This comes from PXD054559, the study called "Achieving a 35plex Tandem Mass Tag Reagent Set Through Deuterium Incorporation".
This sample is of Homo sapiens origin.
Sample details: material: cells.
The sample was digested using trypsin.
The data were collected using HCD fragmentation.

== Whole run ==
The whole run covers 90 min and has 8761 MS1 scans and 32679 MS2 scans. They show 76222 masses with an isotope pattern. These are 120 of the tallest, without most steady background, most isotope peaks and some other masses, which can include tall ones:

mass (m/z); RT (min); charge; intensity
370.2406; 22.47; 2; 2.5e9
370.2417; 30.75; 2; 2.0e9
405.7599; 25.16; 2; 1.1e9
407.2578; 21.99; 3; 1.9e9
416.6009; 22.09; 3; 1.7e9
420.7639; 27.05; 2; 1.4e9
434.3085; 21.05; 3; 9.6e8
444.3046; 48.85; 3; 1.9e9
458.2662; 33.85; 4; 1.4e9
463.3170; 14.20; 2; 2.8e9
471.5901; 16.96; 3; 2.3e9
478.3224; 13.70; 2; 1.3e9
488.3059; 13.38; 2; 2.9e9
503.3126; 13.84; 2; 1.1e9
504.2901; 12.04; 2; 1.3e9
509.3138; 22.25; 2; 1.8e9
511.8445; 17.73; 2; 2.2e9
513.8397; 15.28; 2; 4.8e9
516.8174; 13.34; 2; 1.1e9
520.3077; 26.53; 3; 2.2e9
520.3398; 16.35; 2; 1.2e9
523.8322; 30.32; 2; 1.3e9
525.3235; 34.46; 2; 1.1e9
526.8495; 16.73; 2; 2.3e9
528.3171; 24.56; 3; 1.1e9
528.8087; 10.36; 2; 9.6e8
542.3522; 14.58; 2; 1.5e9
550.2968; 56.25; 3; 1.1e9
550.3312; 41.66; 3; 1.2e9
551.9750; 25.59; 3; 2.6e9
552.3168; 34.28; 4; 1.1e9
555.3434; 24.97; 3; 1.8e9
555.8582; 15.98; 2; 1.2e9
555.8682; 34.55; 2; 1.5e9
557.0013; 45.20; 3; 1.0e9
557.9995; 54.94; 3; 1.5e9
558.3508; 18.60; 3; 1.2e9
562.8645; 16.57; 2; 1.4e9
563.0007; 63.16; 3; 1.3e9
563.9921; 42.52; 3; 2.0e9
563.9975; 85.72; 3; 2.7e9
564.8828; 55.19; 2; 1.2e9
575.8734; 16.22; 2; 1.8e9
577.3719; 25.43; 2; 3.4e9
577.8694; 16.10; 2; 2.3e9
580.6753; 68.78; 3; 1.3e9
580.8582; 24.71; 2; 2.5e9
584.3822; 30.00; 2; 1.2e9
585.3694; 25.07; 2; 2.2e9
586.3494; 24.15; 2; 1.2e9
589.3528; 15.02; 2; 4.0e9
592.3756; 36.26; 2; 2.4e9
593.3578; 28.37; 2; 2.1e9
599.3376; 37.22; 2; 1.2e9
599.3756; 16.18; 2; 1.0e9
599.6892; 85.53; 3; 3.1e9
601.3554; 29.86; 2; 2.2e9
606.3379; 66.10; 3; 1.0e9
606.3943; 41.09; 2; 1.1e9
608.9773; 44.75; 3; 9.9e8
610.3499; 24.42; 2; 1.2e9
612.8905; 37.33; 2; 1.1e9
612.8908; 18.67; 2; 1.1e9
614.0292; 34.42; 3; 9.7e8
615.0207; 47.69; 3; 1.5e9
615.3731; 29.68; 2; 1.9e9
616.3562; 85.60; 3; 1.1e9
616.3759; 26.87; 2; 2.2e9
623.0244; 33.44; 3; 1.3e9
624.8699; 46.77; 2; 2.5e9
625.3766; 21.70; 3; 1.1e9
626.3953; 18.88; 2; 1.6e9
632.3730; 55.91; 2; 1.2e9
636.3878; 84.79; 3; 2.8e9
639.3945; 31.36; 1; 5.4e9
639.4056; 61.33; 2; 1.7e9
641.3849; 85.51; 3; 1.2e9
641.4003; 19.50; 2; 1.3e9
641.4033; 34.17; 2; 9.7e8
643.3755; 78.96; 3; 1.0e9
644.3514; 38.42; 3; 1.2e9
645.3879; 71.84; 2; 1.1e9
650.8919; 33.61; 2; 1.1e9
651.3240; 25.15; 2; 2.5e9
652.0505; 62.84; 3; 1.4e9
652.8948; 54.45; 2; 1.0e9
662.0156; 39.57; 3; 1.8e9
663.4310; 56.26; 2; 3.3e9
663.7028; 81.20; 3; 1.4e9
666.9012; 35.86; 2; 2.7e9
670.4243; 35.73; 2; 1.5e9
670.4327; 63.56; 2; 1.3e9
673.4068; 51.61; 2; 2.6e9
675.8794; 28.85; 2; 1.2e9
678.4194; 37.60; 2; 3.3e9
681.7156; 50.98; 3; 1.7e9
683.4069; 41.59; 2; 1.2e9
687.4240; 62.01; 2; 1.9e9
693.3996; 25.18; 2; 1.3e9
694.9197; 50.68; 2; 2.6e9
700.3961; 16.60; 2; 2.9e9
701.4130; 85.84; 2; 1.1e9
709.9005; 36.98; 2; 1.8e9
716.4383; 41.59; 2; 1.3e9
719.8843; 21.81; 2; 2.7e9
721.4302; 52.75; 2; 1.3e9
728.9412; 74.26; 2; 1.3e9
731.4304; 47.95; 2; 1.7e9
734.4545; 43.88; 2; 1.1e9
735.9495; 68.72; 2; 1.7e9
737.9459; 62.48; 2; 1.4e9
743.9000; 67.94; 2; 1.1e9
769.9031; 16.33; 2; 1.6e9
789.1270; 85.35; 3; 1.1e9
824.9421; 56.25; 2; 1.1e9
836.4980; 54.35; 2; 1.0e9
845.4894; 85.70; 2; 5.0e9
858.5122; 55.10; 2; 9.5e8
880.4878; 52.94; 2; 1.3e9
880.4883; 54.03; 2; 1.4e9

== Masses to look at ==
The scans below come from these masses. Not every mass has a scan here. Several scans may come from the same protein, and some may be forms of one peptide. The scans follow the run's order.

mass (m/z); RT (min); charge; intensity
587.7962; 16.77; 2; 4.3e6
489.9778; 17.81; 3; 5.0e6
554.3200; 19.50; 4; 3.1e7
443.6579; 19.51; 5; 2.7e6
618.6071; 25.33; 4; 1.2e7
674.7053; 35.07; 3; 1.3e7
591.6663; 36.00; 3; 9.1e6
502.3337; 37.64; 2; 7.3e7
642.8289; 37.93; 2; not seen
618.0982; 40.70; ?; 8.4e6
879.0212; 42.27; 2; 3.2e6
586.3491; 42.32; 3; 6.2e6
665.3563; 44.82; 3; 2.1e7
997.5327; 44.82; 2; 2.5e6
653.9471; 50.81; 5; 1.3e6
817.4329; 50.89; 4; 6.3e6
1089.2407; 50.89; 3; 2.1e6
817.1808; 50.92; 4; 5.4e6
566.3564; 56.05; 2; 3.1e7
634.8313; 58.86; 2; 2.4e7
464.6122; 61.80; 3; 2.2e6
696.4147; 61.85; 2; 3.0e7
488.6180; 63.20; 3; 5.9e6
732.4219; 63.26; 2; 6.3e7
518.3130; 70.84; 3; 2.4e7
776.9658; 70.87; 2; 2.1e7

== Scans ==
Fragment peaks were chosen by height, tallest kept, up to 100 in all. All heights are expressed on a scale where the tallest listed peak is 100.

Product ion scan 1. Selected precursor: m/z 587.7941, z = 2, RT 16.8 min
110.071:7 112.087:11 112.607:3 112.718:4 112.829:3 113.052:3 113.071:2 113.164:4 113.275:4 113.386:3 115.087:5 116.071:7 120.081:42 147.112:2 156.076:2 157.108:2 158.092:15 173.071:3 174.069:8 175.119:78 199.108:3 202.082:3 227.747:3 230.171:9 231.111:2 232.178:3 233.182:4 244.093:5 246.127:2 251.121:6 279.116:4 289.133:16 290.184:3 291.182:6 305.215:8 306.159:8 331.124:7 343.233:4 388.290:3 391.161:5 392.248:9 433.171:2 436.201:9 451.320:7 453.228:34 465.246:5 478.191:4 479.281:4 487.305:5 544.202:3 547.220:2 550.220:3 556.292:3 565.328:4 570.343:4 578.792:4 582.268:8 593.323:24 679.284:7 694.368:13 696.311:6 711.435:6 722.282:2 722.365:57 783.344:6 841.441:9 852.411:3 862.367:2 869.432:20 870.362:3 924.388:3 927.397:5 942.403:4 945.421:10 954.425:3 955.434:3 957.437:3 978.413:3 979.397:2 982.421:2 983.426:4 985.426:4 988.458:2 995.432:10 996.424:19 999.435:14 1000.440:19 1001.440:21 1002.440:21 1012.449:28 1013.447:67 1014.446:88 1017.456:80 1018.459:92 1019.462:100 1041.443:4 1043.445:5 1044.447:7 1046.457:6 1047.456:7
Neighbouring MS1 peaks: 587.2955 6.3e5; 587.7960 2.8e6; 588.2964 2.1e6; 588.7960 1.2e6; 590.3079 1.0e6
Peptide call: [+304.2071]-SSNEFMR
Estimated confidence: 99%
What each peak is:
112.087 imm R-NH3
120.081 imm F
157.108 y1-H2O
158.092 y1-NH3
175.119 y1
289.133 y2-NH3
305.215 whole tag
306.159 y2
331.124 internal-SNE
391.161 internal-NEF
392.248 b1
436.201 y3-NH3
453.228 y3
478.191 internal-SNEF
479.281 b2
565.328 a3
578.792 parent-H2O 2+
582.268 y4
593.323 b3
679.284 y5-NH3
694.368 a4
696.311 y5
722.365 b4
783.344 y6
841.441 a5
852.411 b5-NH3
869.432 b5

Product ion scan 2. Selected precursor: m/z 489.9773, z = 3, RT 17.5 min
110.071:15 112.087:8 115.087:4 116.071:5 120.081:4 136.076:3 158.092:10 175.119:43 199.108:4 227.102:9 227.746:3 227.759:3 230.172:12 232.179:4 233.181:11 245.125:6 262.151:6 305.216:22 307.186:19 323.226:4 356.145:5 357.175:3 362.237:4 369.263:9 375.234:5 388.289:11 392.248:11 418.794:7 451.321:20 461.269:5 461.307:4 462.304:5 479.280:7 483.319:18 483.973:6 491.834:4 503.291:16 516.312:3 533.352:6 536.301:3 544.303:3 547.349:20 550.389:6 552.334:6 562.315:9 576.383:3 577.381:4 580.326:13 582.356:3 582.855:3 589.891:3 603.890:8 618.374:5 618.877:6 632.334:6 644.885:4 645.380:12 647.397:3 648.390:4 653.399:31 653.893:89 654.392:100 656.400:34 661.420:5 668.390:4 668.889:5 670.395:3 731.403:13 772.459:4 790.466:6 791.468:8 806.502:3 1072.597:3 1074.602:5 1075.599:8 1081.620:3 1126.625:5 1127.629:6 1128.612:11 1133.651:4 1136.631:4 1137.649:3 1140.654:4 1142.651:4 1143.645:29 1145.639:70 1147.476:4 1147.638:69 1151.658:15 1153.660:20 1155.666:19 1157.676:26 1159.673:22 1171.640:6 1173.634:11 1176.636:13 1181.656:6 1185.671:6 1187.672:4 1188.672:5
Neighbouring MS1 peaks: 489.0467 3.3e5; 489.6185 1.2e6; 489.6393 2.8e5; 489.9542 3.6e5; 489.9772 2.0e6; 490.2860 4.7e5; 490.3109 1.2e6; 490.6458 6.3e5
Peptide call: [+304.2071]-K[+304.2071]VEQLSR
Estimated confidence: 99%
What each peak is:
112.087 imm R-NH3
158.092 y1-NH3
175.119 y1
245.125 y2-NH3
262.151 y2
305.216 whole tag
369.263 b1 2+
375.234 y3
418.794 b2 2+
483.319 b3 2+
483.973 parent-H2O 3+
503.291 y4
547.349 b4 2+
603.890 b5 2+
632.334 y5
647.397 b6 2+
731.403 y6

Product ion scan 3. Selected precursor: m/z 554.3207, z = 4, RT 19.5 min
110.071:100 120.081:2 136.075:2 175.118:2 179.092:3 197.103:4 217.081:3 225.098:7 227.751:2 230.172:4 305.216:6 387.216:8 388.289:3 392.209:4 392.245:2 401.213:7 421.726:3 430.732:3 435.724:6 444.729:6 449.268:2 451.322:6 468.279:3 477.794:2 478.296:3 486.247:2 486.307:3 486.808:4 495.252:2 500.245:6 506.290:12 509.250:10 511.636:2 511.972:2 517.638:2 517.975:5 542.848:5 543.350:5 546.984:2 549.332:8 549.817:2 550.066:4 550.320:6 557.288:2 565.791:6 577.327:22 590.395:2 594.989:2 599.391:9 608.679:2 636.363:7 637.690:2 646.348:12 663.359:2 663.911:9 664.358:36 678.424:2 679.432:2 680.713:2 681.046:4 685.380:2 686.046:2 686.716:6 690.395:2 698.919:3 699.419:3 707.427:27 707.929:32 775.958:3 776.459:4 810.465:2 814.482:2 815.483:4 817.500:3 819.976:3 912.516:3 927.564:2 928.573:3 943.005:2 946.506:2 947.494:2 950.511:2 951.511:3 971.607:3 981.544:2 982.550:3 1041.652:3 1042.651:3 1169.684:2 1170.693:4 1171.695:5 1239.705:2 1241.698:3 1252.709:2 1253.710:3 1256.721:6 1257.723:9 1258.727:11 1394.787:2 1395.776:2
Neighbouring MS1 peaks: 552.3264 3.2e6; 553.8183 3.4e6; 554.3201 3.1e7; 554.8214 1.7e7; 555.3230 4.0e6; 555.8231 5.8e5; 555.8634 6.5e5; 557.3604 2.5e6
Peptide call: [+304.2071]-SGGASHSELIHNLRK[+304.2071]
Estimated confidence: 99%
What each peak is:
110.071 imm H
197.103 internal-SH-CO
217.081 internal-SE
225.098 internal-SH
305.216 whole tag
392.209 b6-H2O 2+
392.245 b1
401.213 b6 2+
435.724 b7-H2O 2+
444.729 b7 2+
449.268 b2
451.322 y1
477.794 y5-NH3 2+
478.296 a3
486.307 y5 2+
500.245 b8-H2O 2+
506.290 b3
509.250 b8 2+
517.638 y10 3+
542.848 y6 2+
543.350 y6 2+ 13C
549.332 a4
549.817 parent-H2O 4+
550.066 parent-NH3 4+
550.320 parent-NH3 4+ 13C
565.791 b9 2+
577.327 b4
590.395 y2-NH3
599.391 y7 2+
636.363 a5
646.348 b5-H2O
663.911 y8 2+
664.358 b5
698.919 y9-NH3 2+
699.419 y9-NH3 2+ 13C
707.427 y9 2+
707.929 y9 2+ 13C
775.958 y10 2+
776.459 y10 2+ 13C
810.465 y11-H2O 2+
971.607 y5

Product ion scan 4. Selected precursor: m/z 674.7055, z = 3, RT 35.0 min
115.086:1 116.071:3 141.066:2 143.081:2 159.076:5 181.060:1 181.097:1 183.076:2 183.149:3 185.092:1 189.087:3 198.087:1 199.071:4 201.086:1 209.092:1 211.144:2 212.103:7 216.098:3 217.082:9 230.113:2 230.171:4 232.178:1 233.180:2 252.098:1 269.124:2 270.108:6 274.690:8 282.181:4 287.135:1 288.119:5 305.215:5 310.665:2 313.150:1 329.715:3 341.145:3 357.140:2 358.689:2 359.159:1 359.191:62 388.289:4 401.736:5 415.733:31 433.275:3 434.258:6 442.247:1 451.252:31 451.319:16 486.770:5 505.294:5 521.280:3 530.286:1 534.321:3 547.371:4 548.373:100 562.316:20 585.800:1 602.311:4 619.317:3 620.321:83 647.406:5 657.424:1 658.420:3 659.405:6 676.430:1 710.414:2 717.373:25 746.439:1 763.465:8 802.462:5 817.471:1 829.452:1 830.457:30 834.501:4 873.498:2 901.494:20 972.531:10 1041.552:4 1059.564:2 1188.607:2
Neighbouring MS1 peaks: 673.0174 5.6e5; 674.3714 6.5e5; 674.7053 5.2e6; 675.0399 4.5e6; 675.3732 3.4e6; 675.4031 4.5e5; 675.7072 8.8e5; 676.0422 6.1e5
Peptide call: [+304.2071]-EADPLAASEASQPK[+304.2071]
Estimated confidence: 99%
What each peak is:
115.086 internal-AA-CO
141.066 internal-AS-H2O
143.081 internal-AA
159.076 internal-AS
183.076 internal-EA-H2O
183.149 internal-PL-CO
189.087 internal-SE-CO
198.087 internal-SQ-H2O
199.071 internal-SE-H2O
201.086 internal-EA
211.144 internal-PL
212.103 internal-AAS-H2O
216.098 internal-SQ
217.082 internal-SE
230.113 internal-AAS
269.124 internal-ASQ-H2O
270.108 internal-ASE-H2O
274.690 y2 2+
282.181 internal-PLA
287.135 internal-ASQ
288.119 internal-ASE
305.215 whole tag
313.150 internal-SQP
359.159 internal-AASE
434.258 b1
451.319 y1
505.294 b2
530.286 y13 3+
548.373 y2
602.311 b3-H2O
620.321 b3
658.420 y3-H2O
659.405 y3-NH3
676.430 y3
717.373 b4
746.439 y4-NH3
763.465 y4
802.462 a5
817.471 y5-NH3
830.457 b5
834.501 y5
873.498 a6
901.494 b6
972.531 b7
1041.552 b8-H2O
1059.564 b8
1188.607 b9

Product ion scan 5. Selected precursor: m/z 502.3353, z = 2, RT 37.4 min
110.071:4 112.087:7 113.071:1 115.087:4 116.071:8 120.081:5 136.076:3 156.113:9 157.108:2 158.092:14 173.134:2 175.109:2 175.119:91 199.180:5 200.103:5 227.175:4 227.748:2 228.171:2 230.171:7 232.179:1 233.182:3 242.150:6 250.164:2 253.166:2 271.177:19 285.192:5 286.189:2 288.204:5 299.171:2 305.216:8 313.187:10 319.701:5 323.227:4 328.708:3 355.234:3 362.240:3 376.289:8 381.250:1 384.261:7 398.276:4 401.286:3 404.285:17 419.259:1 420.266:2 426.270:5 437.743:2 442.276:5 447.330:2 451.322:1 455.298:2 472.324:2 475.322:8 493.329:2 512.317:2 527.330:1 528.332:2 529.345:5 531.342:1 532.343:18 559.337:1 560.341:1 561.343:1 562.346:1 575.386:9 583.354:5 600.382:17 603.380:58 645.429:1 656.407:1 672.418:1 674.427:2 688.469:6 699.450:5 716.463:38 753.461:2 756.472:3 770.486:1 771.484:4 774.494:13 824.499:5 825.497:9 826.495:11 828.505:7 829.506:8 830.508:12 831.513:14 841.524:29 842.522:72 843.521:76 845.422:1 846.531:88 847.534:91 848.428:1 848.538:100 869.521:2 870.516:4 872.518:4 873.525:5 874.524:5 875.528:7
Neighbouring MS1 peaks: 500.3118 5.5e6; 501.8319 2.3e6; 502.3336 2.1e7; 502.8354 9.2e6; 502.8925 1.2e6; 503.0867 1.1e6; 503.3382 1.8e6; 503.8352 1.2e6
Peptide call: [+304.2071]-VAGALLR
Estimated confidence: 99%
What each peak is:
112.087 imm R-NH3
157.108 y1-H2O
158.092 y1-NH3
175.119 y1
200.103 internal-AGA
242.150 internal-GAL
271.177 y2-NH3
288.204 y2
305.216 whole tag
313.187 internal-AGAL
355.234 internal-GALL
376.289 a1
384.261 y3-NH3
401.286 y3
404.285 b1
447.330 a2
455.298 y4-NH3
472.324 y4
475.322 b2
493.329 parent-H2O 2+
512.317 y5-NH3
529.345 y5
532.343 b3
575.386 a4
583.354 y6-NH3
600.382 y6
603.380 b4
688.469 a5
716.463 b5

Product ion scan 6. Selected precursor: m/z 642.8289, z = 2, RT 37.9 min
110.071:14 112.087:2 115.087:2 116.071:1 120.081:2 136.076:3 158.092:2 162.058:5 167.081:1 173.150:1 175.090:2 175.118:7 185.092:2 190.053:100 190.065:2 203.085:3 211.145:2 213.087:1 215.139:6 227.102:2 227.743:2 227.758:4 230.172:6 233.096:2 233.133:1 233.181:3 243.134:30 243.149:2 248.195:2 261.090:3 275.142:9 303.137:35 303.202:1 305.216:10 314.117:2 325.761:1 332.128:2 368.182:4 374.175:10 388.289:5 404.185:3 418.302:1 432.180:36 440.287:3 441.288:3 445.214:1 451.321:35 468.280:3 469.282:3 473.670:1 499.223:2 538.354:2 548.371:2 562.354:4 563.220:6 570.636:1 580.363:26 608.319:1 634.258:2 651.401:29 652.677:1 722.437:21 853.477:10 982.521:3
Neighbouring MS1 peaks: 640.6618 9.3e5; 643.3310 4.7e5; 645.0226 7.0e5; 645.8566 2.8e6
Peptide call: [+42.0106]-M[+15.9949]IEMAAEK[+304.2071]
Estimated confidence: 99%
What each peak is:
162.058 a1
175.090 internal-MA-CO
190.053 b1
203.085 internal-MA
215.139 internal-IE-CO
233.096 internal-EM-CO
243.134 internal-IE
261.090 internal-EM
275.142 a2
303.137 b2
305.216 whole tag
314.117 internal-EMA-H2O
332.128 internal-EMA
368.182 b3-CH4SO
374.175 internal-IEM
404.185 a3
432.180 b3
445.214 internal-IEMA
451.321 y1
499.223 b4-CH4SO
562.354 y2-H2O
563.220 b4
580.363 y2
634.258 b5
651.401 y3
722.437 y4
853.477 y5
982.521 y6

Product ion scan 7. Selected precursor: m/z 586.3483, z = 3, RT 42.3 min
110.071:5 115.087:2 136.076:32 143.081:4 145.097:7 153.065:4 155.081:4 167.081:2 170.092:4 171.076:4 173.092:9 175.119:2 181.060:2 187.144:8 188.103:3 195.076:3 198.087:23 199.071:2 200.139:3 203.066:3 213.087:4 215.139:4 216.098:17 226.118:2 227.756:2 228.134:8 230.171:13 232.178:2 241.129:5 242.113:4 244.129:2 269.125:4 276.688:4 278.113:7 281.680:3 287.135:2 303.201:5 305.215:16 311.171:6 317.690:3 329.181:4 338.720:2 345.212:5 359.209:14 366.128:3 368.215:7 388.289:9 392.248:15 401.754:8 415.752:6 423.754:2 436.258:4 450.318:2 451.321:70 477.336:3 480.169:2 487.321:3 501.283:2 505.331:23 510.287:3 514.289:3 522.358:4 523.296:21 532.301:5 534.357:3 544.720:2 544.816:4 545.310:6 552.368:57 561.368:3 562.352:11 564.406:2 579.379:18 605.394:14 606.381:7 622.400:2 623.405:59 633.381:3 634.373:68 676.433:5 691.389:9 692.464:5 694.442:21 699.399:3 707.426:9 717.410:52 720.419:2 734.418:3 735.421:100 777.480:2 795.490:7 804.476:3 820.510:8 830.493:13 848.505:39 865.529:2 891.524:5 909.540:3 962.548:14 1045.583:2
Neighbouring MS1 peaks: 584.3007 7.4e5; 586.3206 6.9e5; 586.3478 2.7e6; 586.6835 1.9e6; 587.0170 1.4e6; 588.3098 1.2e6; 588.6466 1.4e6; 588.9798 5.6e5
Peptide call: [+304.2071]-SLETLNTAATK[+304.2071]
Estimated confidence: 99%
What each peak is:
115.087 internal-AA-CO
143.081 internal-AA
145.097 internal-TA-CO
155.081 internal-TA-H2O
173.092 internal-TA
187.144 internal-TL-CO
188.103 internal-NT-CO
198.087 internal-NT-H2O
200.139 internal-LN-CO
215.139 internal-TL
216.098 internal-NT
226.118 internal-TAA-H2O
228.134 internal-LN
244.129 internal-TAA
269.125 internal-NTA-H2O
276.688 y2 2+
287.135 internal-NTA
303.201 y3-H2O 2+
305.215 whole tag
311.171 internal-TLN-H2O
329.181 internal-TLN
338.720 y4-H2O 2+
392.248 b1
451.321 y1
477.336 a2
487.321 b2-H2O
505.331 b2
534.357 y2-H2O
552.368 y2
605.394 y3-H2O
606.381 a3
623.405 y3
634.373 b3
676.433 y4-H2O
694.442 y4
707.426 a4
717.410 b4-H2O
735.421 b4
777.480 y5-H2O
795.490 y5
820.510 a5
830.493 b5-H2O
848.505 b5
891.524 y6-H2O
909.540 y6
962.548 b6
1045.583 b7-H2O

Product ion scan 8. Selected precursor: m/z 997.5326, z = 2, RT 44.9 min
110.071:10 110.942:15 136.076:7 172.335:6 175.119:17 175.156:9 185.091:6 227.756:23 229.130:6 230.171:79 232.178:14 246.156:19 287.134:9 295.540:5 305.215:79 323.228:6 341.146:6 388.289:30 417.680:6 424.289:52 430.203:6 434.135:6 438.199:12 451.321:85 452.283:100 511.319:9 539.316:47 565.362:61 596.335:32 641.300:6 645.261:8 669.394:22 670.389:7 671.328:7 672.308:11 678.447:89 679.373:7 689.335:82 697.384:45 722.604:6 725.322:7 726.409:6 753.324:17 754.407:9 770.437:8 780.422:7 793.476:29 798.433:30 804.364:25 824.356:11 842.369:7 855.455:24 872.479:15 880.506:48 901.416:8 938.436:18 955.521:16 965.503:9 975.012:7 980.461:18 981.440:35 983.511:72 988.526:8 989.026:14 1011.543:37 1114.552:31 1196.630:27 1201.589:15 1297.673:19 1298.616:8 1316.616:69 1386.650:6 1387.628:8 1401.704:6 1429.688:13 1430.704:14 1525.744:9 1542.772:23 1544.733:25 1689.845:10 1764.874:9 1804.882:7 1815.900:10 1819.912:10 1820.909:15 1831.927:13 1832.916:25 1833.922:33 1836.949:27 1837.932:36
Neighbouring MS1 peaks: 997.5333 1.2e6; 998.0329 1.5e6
Peptide call: [+304.2071]-FSGTTGQMSDLNK[+304.2071]
Estimated confidence: 99%
What each peak is:
287.134 internal-TGQ
305.215 whole tag
424.289 a1
451.321 y1
452.283 b1
511.319 a2
539.316 b2
565.362 y2
596.335 b3
678.447 y3
679.373 b4-H2O
697.384 b4
770.437 a5
780.422 b5-H2O
793.476 y4
798.433 b5
855.455 b6
880.506 y5
955.521 a7
965.503 b7-H2O
983.511 b7
988.526 parent-H2O 2+
989.026 parent-NH3 2+
1011.543 y6
1114.552 b8
1196.630 y8
1201.589 b9
1297.673 y9
1298.616 b10-H2O
1316.616 b10
1401.704 a11
1429.688 b11
1525.744 b12-H2O
1542.772 y12

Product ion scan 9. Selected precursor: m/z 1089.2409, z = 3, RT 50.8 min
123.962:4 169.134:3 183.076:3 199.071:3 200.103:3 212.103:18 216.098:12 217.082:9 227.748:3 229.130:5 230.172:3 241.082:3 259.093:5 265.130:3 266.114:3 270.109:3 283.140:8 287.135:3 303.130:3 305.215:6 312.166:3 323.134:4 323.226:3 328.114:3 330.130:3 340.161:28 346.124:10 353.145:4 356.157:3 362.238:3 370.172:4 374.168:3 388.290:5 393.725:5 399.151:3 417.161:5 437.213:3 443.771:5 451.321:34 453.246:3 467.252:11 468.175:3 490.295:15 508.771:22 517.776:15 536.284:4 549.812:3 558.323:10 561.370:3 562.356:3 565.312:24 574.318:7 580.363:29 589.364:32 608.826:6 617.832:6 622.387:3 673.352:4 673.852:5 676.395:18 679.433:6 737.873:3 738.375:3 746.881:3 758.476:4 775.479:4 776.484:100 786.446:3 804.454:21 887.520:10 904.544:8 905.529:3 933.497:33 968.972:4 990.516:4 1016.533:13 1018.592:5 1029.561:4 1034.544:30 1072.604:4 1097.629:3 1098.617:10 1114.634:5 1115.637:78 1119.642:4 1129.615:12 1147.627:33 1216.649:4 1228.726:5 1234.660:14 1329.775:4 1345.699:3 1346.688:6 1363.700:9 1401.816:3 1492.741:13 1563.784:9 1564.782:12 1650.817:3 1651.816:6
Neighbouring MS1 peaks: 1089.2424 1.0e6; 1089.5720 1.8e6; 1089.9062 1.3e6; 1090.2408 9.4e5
Peptide call: [+304.2071]-GQVSQETLSEEASSQATLPNQPVEK[+304.2071]
Estimated confidence: 99%
What each peak is:
199.071 internal-SE-H2O
200.103 internal-QA
212.103 internal-PN
216.098 internal-SQ
217.082 internal-SE
241.082 internal-EE-H2O
259.093 internal-EE
287.135 internal-SQA
303.130 internal-SSQ
305.215 whole tag
328.114 internal-SEE-H2O
330.130 internal-EEA
340.161 internal-PNQ
346.124 internal-SEE
362.238 b1
374.168 internal-ASSQ
417.161 internal-SEEA
437.213 internal-PNQP
443.771 y5-H2O 2+
451.321 y1
453.246 internal-LPNQ
490.295 b2
536.284 internal-PNQPV
549.812 y7-NH3 2+
558.323 y7 2+
561.370 a3
562.356 y2-H2O
580.363 y2
589.364 b3
676.395 b4
679.433 y3
758.476 y4-H2O
776.484 y4
786.446 b5-H2O
804.454 b5
887.520 y5-NH3
904.544 y5
933.497 b6
1016.533 y16 2+
1018.592 y6
1034.544 b7
1097.629 y7-H2O
1098.617 y7-NH3
1115.637 y7
1119.642 a8
1129.615 b8-H2O
1147.627 b8
1216.649 b9-H2O
1228.726 y8
1234.660 b9
1329.775 y9
1345.699 b10-H2O
1346.688 b10-NH3
1363.700 b10
1492.741 b11
1563.784 b12
1564.782 b12 13C
1650.817 b13
1651.816 b13 13C

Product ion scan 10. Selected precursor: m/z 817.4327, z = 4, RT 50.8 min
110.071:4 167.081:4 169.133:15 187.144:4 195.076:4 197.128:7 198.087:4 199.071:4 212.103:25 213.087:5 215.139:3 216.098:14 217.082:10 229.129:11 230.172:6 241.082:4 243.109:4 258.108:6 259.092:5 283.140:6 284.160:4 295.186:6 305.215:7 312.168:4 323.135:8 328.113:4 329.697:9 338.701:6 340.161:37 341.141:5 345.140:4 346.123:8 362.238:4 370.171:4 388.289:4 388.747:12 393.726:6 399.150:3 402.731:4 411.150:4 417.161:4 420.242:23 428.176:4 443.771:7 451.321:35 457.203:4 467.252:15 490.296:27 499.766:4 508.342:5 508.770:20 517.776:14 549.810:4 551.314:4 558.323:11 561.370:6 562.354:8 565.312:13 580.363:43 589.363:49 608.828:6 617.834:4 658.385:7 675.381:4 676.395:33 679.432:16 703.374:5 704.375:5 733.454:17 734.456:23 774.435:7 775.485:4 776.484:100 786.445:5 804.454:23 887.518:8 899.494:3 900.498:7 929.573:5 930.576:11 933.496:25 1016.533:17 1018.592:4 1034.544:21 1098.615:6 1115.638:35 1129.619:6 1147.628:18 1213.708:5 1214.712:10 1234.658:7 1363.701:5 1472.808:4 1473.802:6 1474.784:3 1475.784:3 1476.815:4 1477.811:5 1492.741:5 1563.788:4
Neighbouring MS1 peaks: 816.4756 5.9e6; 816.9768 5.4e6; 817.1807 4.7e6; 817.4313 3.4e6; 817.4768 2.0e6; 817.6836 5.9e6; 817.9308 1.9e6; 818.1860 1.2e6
Peptide call: [+304.2071]-GQVSQETLSEEASSQATLPNQPVEK[+304.2071] at M+1
Estimated confidence: 85%
Next best: [+304.2071]-GQVSQETLSEEASSQ[+0.9840]ATLPNQPVEK[+304.2071] 15%
What each peak is (first sequence):
169.133 internal-PV-CO
187.144 internal-TL-CO
197.128 internal-PV
198.087 internal-SQ-H2O
199.071 internal-SE-H2O
212.103 internal-PN
215.139 internal-TL
216.098 internal-SQ
217.082 internal-SE
241.082 internal-EE-H2O
243.109 internal-NQ
258.108 internal-QE
259.092 internal-EE
305.215 whole tag
328.113 internal-SEE-H2O
340.161 internal-PNQ
345.140 internal-SQE
346.123 internal-SEE
362.238 b1
388.747 y4 2+
417.161 internal-SEEA
443.771 y5-H2O 2+
451.321 y1
490.296 b2
549.810 y7-NH3 2+
558.323 y7 2+
561.370 a3
562.354 y2-H2O
580.363 y2
589.363 b3
658.385 b4-H2O
676.395 b4
679.432 y3
776.484 y4
786.445 b5-H2O
804.454 b5
887.518 y5-NH3
933.496 b6
1016.533 y16 2+
1018.592 y6
1034.544 b7
1098.615 y7-NH3
1115.638 y7
1129.619 b8-H2O
1147.628 b8
1234.658 b9
1363.701 b10
1492.741 b11
1563.788 b12

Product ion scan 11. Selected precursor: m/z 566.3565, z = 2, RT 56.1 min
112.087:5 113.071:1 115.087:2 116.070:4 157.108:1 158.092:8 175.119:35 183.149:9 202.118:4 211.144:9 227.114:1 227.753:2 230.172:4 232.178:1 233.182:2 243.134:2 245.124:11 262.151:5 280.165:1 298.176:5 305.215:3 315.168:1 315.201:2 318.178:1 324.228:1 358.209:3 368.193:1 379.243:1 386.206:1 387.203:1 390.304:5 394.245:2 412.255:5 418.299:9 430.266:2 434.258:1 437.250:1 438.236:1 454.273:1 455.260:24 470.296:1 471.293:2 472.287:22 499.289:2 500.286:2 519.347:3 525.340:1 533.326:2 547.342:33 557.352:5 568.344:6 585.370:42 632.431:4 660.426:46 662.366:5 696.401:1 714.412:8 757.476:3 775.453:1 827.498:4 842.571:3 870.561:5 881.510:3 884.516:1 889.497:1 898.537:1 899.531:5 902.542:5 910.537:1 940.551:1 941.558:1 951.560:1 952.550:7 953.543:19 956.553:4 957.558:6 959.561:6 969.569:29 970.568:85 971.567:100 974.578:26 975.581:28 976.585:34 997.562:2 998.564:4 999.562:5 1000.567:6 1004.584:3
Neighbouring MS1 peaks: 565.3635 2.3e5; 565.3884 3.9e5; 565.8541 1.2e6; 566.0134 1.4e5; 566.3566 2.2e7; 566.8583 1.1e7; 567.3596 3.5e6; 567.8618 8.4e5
Peptide call: [+304.2071]-LELPLSR
Estimated confidence: 98%
What each peak is:
112.087 imm R-NH3
157.108 y1-H2O
158.092 y1-NH3
175.119 y1
245.124 y2-NH3
262.151 y2
280.165 internal-PLS-H2O
298.176 internal-PLS
305.215 whole tag
324.228 internal-LPL
358.209 y3-NH3
390.304 a1
418.299 b1
454.273 y4-H2O
455.260 y4-NH3
472.287 y4
519.347 a2
547.342 b2
557.352 parent-H2O 2+
568.344 y5-NH3
585.370 y5
632.431 a3
660.426 b3
696.401 y6-H2O
714.412 y6
757.476 b4
842.571 a5
870.561 b5

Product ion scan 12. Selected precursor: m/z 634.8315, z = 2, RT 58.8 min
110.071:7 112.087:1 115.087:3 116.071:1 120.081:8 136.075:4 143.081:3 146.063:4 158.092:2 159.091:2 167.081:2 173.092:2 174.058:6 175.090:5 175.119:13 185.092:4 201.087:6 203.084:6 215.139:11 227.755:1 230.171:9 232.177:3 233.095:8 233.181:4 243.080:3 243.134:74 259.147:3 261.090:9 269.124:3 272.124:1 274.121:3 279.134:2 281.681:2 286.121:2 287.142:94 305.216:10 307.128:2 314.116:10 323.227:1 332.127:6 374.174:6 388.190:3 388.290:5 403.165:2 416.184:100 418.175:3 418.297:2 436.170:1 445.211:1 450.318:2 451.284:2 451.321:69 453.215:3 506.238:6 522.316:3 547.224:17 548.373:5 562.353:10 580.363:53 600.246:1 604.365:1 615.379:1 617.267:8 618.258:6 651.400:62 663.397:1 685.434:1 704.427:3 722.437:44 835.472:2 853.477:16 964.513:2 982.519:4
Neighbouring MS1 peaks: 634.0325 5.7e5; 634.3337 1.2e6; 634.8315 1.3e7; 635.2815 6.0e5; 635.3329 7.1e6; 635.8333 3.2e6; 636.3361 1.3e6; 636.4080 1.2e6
Relative to scan 6, this peptide measures about 15.99 Da lighter. Shared peaks include that scan's y1, y2, y3, y4, y5 and y6. Moved by the same mass: scan 6's b1 to 174.058, b2 to 287.142, b3 to 416.184, b4 to 547.224, b5 to 618.258.
Peptide call: [+42.0106]-MIEMAAEK[+304.2071]
Estimated confidence: 99%
What each peak is:
115.087 internal-AA-CO
143.081 internal-AA
146.063 a1
173.092 internal-AE-CO
174.058 b1
175.090 internal-MA-CO
201.087 internal-AE
203.084 internal-MA
215.139 internal-IE-CO
233.095 internal-EM-CO
243.080 internal-EM-H2O
243.134 internal-IE
259.147 a2
261.090 internal-EM
272.124 internal-AAE
274.121 internal-MAA
287.142 b2
305.216 whole tag
314.116 internal-EMA-H2O
332.127 internal-EMA
374.174 internal-IEM
388.190 a3
403.165 internal-EMAA
416.184 b3
445.211 internal-IEMA
451.321 y1
547.224 b4
562.353 y2-H2O
580.363 y2
600.246 b5-H2O
618.258 b5
651.400 y3
704.427 y4-H2O
722.437 y4
835.472 y5-H2O
853.477 y5
964.513 y6-H2O
982.519 y6

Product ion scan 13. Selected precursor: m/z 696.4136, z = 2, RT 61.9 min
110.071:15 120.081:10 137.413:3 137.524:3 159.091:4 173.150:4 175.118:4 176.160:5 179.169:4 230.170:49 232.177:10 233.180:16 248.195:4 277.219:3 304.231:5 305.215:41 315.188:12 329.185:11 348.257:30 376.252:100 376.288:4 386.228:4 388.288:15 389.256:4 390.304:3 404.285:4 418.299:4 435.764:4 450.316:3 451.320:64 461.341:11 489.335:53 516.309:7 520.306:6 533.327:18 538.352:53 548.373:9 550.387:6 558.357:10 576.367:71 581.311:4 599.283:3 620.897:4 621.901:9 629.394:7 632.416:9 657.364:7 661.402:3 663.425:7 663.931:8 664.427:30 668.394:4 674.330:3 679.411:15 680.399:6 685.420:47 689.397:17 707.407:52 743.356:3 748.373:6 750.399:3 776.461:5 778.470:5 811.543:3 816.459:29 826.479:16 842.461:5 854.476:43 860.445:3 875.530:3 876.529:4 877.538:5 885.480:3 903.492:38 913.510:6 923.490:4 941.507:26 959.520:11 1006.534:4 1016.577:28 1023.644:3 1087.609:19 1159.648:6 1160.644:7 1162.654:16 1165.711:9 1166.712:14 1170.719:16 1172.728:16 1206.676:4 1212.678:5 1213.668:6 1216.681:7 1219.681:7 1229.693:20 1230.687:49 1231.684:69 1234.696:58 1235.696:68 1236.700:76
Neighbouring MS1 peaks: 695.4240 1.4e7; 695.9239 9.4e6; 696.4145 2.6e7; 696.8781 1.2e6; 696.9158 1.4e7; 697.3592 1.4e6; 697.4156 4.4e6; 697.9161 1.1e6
Peptide call: [+304.2071]-ALSMFSK[+304.2071]
Estimated confidence: 99%
What each peak is:
120.081 imm F
305.215 whole tag
348.257 a1
376.252 b1
451.320 y1
461.341 a2
489.335 b2
538.352 y2
548.373 a3
558.357 b3-H2O
576.367 b3
668.394 y3-NH3
679.411 a4
685.420 y3
689.397 b4-H2O
707.407 b4
816.459 y4
826.479 a5
854.476 b5
885.480 y5-H2O
903.492 y5
913.510 a6
923.490 b6-H2O
941.507 b6
1016.577 y6

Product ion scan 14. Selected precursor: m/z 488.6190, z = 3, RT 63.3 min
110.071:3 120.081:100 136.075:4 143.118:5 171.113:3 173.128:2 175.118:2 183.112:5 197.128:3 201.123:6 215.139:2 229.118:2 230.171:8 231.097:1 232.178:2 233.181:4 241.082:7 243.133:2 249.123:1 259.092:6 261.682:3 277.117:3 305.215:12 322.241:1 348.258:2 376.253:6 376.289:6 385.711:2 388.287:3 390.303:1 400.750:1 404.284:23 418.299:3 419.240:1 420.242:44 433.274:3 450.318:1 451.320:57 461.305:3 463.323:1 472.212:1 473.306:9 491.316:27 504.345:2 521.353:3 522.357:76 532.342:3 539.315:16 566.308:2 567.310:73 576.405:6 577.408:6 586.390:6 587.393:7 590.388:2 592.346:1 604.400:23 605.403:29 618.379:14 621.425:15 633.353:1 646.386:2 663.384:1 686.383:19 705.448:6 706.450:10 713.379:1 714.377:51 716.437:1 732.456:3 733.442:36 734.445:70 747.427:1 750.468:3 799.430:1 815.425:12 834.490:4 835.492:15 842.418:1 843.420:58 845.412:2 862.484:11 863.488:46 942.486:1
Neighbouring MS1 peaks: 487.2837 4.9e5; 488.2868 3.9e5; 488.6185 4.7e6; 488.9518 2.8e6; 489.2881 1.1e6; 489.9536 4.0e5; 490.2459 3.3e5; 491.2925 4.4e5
Peptide call: [+304.2071]-DFFEVAK[+304.2071]
Estimated confidence: 99%
What each peak is:
120.081 imm F
143.118 internal-VA-CO
171.113 internal-VA
201.123 internal-EV-CO
229.118 internal-EV
249.123 internal-FE-CO
261.682 y2 2+
277.117 internal-FE
305.215 whole tag
420.242 b1
451.320 y1
504.345 y2-H2O
522.357 y2
539.315 a2
567.310 b2
604.400 y3-NH3
621.425 y3
686.383 a3
714.377 b3
732.456 y4-H2O
733.442 y4-NH3
750.468 y4
815.425 a4
843.420 b4
942.486 b5

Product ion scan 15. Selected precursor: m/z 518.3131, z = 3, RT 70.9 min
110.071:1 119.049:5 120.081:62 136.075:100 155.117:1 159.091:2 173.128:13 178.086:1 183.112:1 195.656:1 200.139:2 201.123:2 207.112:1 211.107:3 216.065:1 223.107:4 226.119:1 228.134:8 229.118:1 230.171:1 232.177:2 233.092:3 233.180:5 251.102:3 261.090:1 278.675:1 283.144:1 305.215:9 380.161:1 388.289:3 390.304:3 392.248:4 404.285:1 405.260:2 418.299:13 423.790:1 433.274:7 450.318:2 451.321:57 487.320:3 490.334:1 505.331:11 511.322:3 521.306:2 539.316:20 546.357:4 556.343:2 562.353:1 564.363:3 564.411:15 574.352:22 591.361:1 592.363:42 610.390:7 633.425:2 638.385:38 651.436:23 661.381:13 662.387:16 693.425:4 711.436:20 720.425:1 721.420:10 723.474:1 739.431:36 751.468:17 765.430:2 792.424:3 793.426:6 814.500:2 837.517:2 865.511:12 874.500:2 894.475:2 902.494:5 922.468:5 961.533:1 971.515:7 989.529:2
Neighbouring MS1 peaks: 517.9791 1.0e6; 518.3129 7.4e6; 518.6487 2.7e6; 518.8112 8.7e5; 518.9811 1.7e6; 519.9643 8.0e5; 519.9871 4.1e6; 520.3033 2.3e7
Peptide call: [+304.2071]-LSSFYSLK[+304.2071]
Estimated confidence: 99%
What each peak is:
120.081 imm F
136.075 imm Y
173.128 internal-SL-CO
183.112 internal-SL-H2O
201.123 internal-SL
223.107 internal-YS-CO
233.092 internal-YS-H2O
251.102 internal-YS
305.215 whole tag
390.304 a1
418.299 b1
451.321 y1
487.320 b2-H2O
505.331 b2
564.363 a3
574.352 b3-H2O
592.363 b3
633.425 y3-H2O
651.436 y3
711.436 a4
721.420 b4-H2O
739.431 b4
814.500 y4
874.500 a5
902.494 b5
961.533 a6
971.515 b6-H2O
989.529 b6

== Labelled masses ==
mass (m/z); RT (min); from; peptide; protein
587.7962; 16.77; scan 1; [+304.2071]-SSNEFMR; FANCI
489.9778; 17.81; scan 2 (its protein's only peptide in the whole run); [+304.2071]-K[+304.2071]VEQLSR; CEBPB (rests on one peptide)
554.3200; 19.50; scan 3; [+304.2071]-SGGASHSELIHNLRK[+304.2071]; PCMT1
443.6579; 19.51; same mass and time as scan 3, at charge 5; [+304.2071]-SGGASHSELIHNLRK[+304.2071]; PCMT1
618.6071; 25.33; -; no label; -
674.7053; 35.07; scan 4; [+304.2071]-EADPLAASEASQPK[+304.2071]; PI4KA (or a close relative)
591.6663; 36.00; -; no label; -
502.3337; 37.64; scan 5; [+304.2071]-VAGALLR; FANCI
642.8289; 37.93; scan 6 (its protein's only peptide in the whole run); [+42.0106]-M[+15.9949]IEMAAEK[+304.2071]; MEPCE (rests on one peptide)
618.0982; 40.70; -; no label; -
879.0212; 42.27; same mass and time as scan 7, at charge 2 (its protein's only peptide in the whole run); [+304.2071]-SLETLNTAATK[+304.2071]; SPG11 (rests on one peptide)
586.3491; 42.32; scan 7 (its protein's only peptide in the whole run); [+304.2071]-SLETLNTAATK[+304.2071]; SPG11 (rests on one peptide)
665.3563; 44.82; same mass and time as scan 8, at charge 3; [+304.2071]-FSGTTGQMSDLNK[+304.2071]; PI4KA
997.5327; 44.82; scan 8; [+304.2071]-FSGTTGQMSDLNK[+304.2071]; PI4KA
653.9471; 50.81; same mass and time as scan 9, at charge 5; [+304.2071]-GQVSQETLSEEASSQATLPNQPVEK[+304.2071]; FANCI
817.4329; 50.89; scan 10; [+304.2071]-GQVSQETLSEEASSQATLPNQPVEK[+304.2071] at M+1; FANCI
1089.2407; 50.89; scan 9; [+304.2071]-GQVSQETLSEEASSQATLPNQPVEK[+304.2071]; FANCI
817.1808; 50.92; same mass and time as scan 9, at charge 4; [+304.2071]-GQVSQETLSEEASSQATLPNQPVEK[+304.2071]; FANCI
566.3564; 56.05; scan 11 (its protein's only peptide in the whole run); [+304.2071]-LELPLSR; MEX3D (rests on one peptide)
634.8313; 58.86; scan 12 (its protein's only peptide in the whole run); [+42.0106]-MIEMAAEK[+304.2071]; MEPCE (rests on one peptide)
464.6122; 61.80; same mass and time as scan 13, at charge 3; [+304.2071]-ALSMFSK[+304.2071]; FANCI
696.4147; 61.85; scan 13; [+304.2071]-ALSMFSK[+304.2071]; FANCI
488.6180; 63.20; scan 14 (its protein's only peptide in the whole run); [+304.2071]-DFFEVAK[+304.2071]; EXOC1 (rests on one peptide)
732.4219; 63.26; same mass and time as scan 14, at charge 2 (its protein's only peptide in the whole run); [+304.2071]-DFFEVAK[+304.2071]; EXOC1 (rests on one peptide)
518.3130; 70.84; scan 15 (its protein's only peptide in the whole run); [+304.2071]-LSSFYSLK[+304.2071]; SERPINB5 (rests on one peptide)
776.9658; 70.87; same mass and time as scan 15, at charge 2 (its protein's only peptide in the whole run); [+304.2071]-LSSFYSLK[+304.2071]; SERPINB5 (rests on one peptide)

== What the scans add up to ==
- Scans 1, 5, 9, 10 and 13: 4 peptides of Fanconi anemia group I protein (FANCI, Q9NVI1). These scans cover residues 42-48, 198-204, 834-840 and 1108-1132 of its 1328 residues.
- Scans 4 and 8: 2 peptides of Phosphatidylinositol 4-kinase alpha (PI4KA, P42356). These scans cover residues 1159-1171 and 1273-1286 of its 2102 residues. 1 of the peptides could also come from a close relative.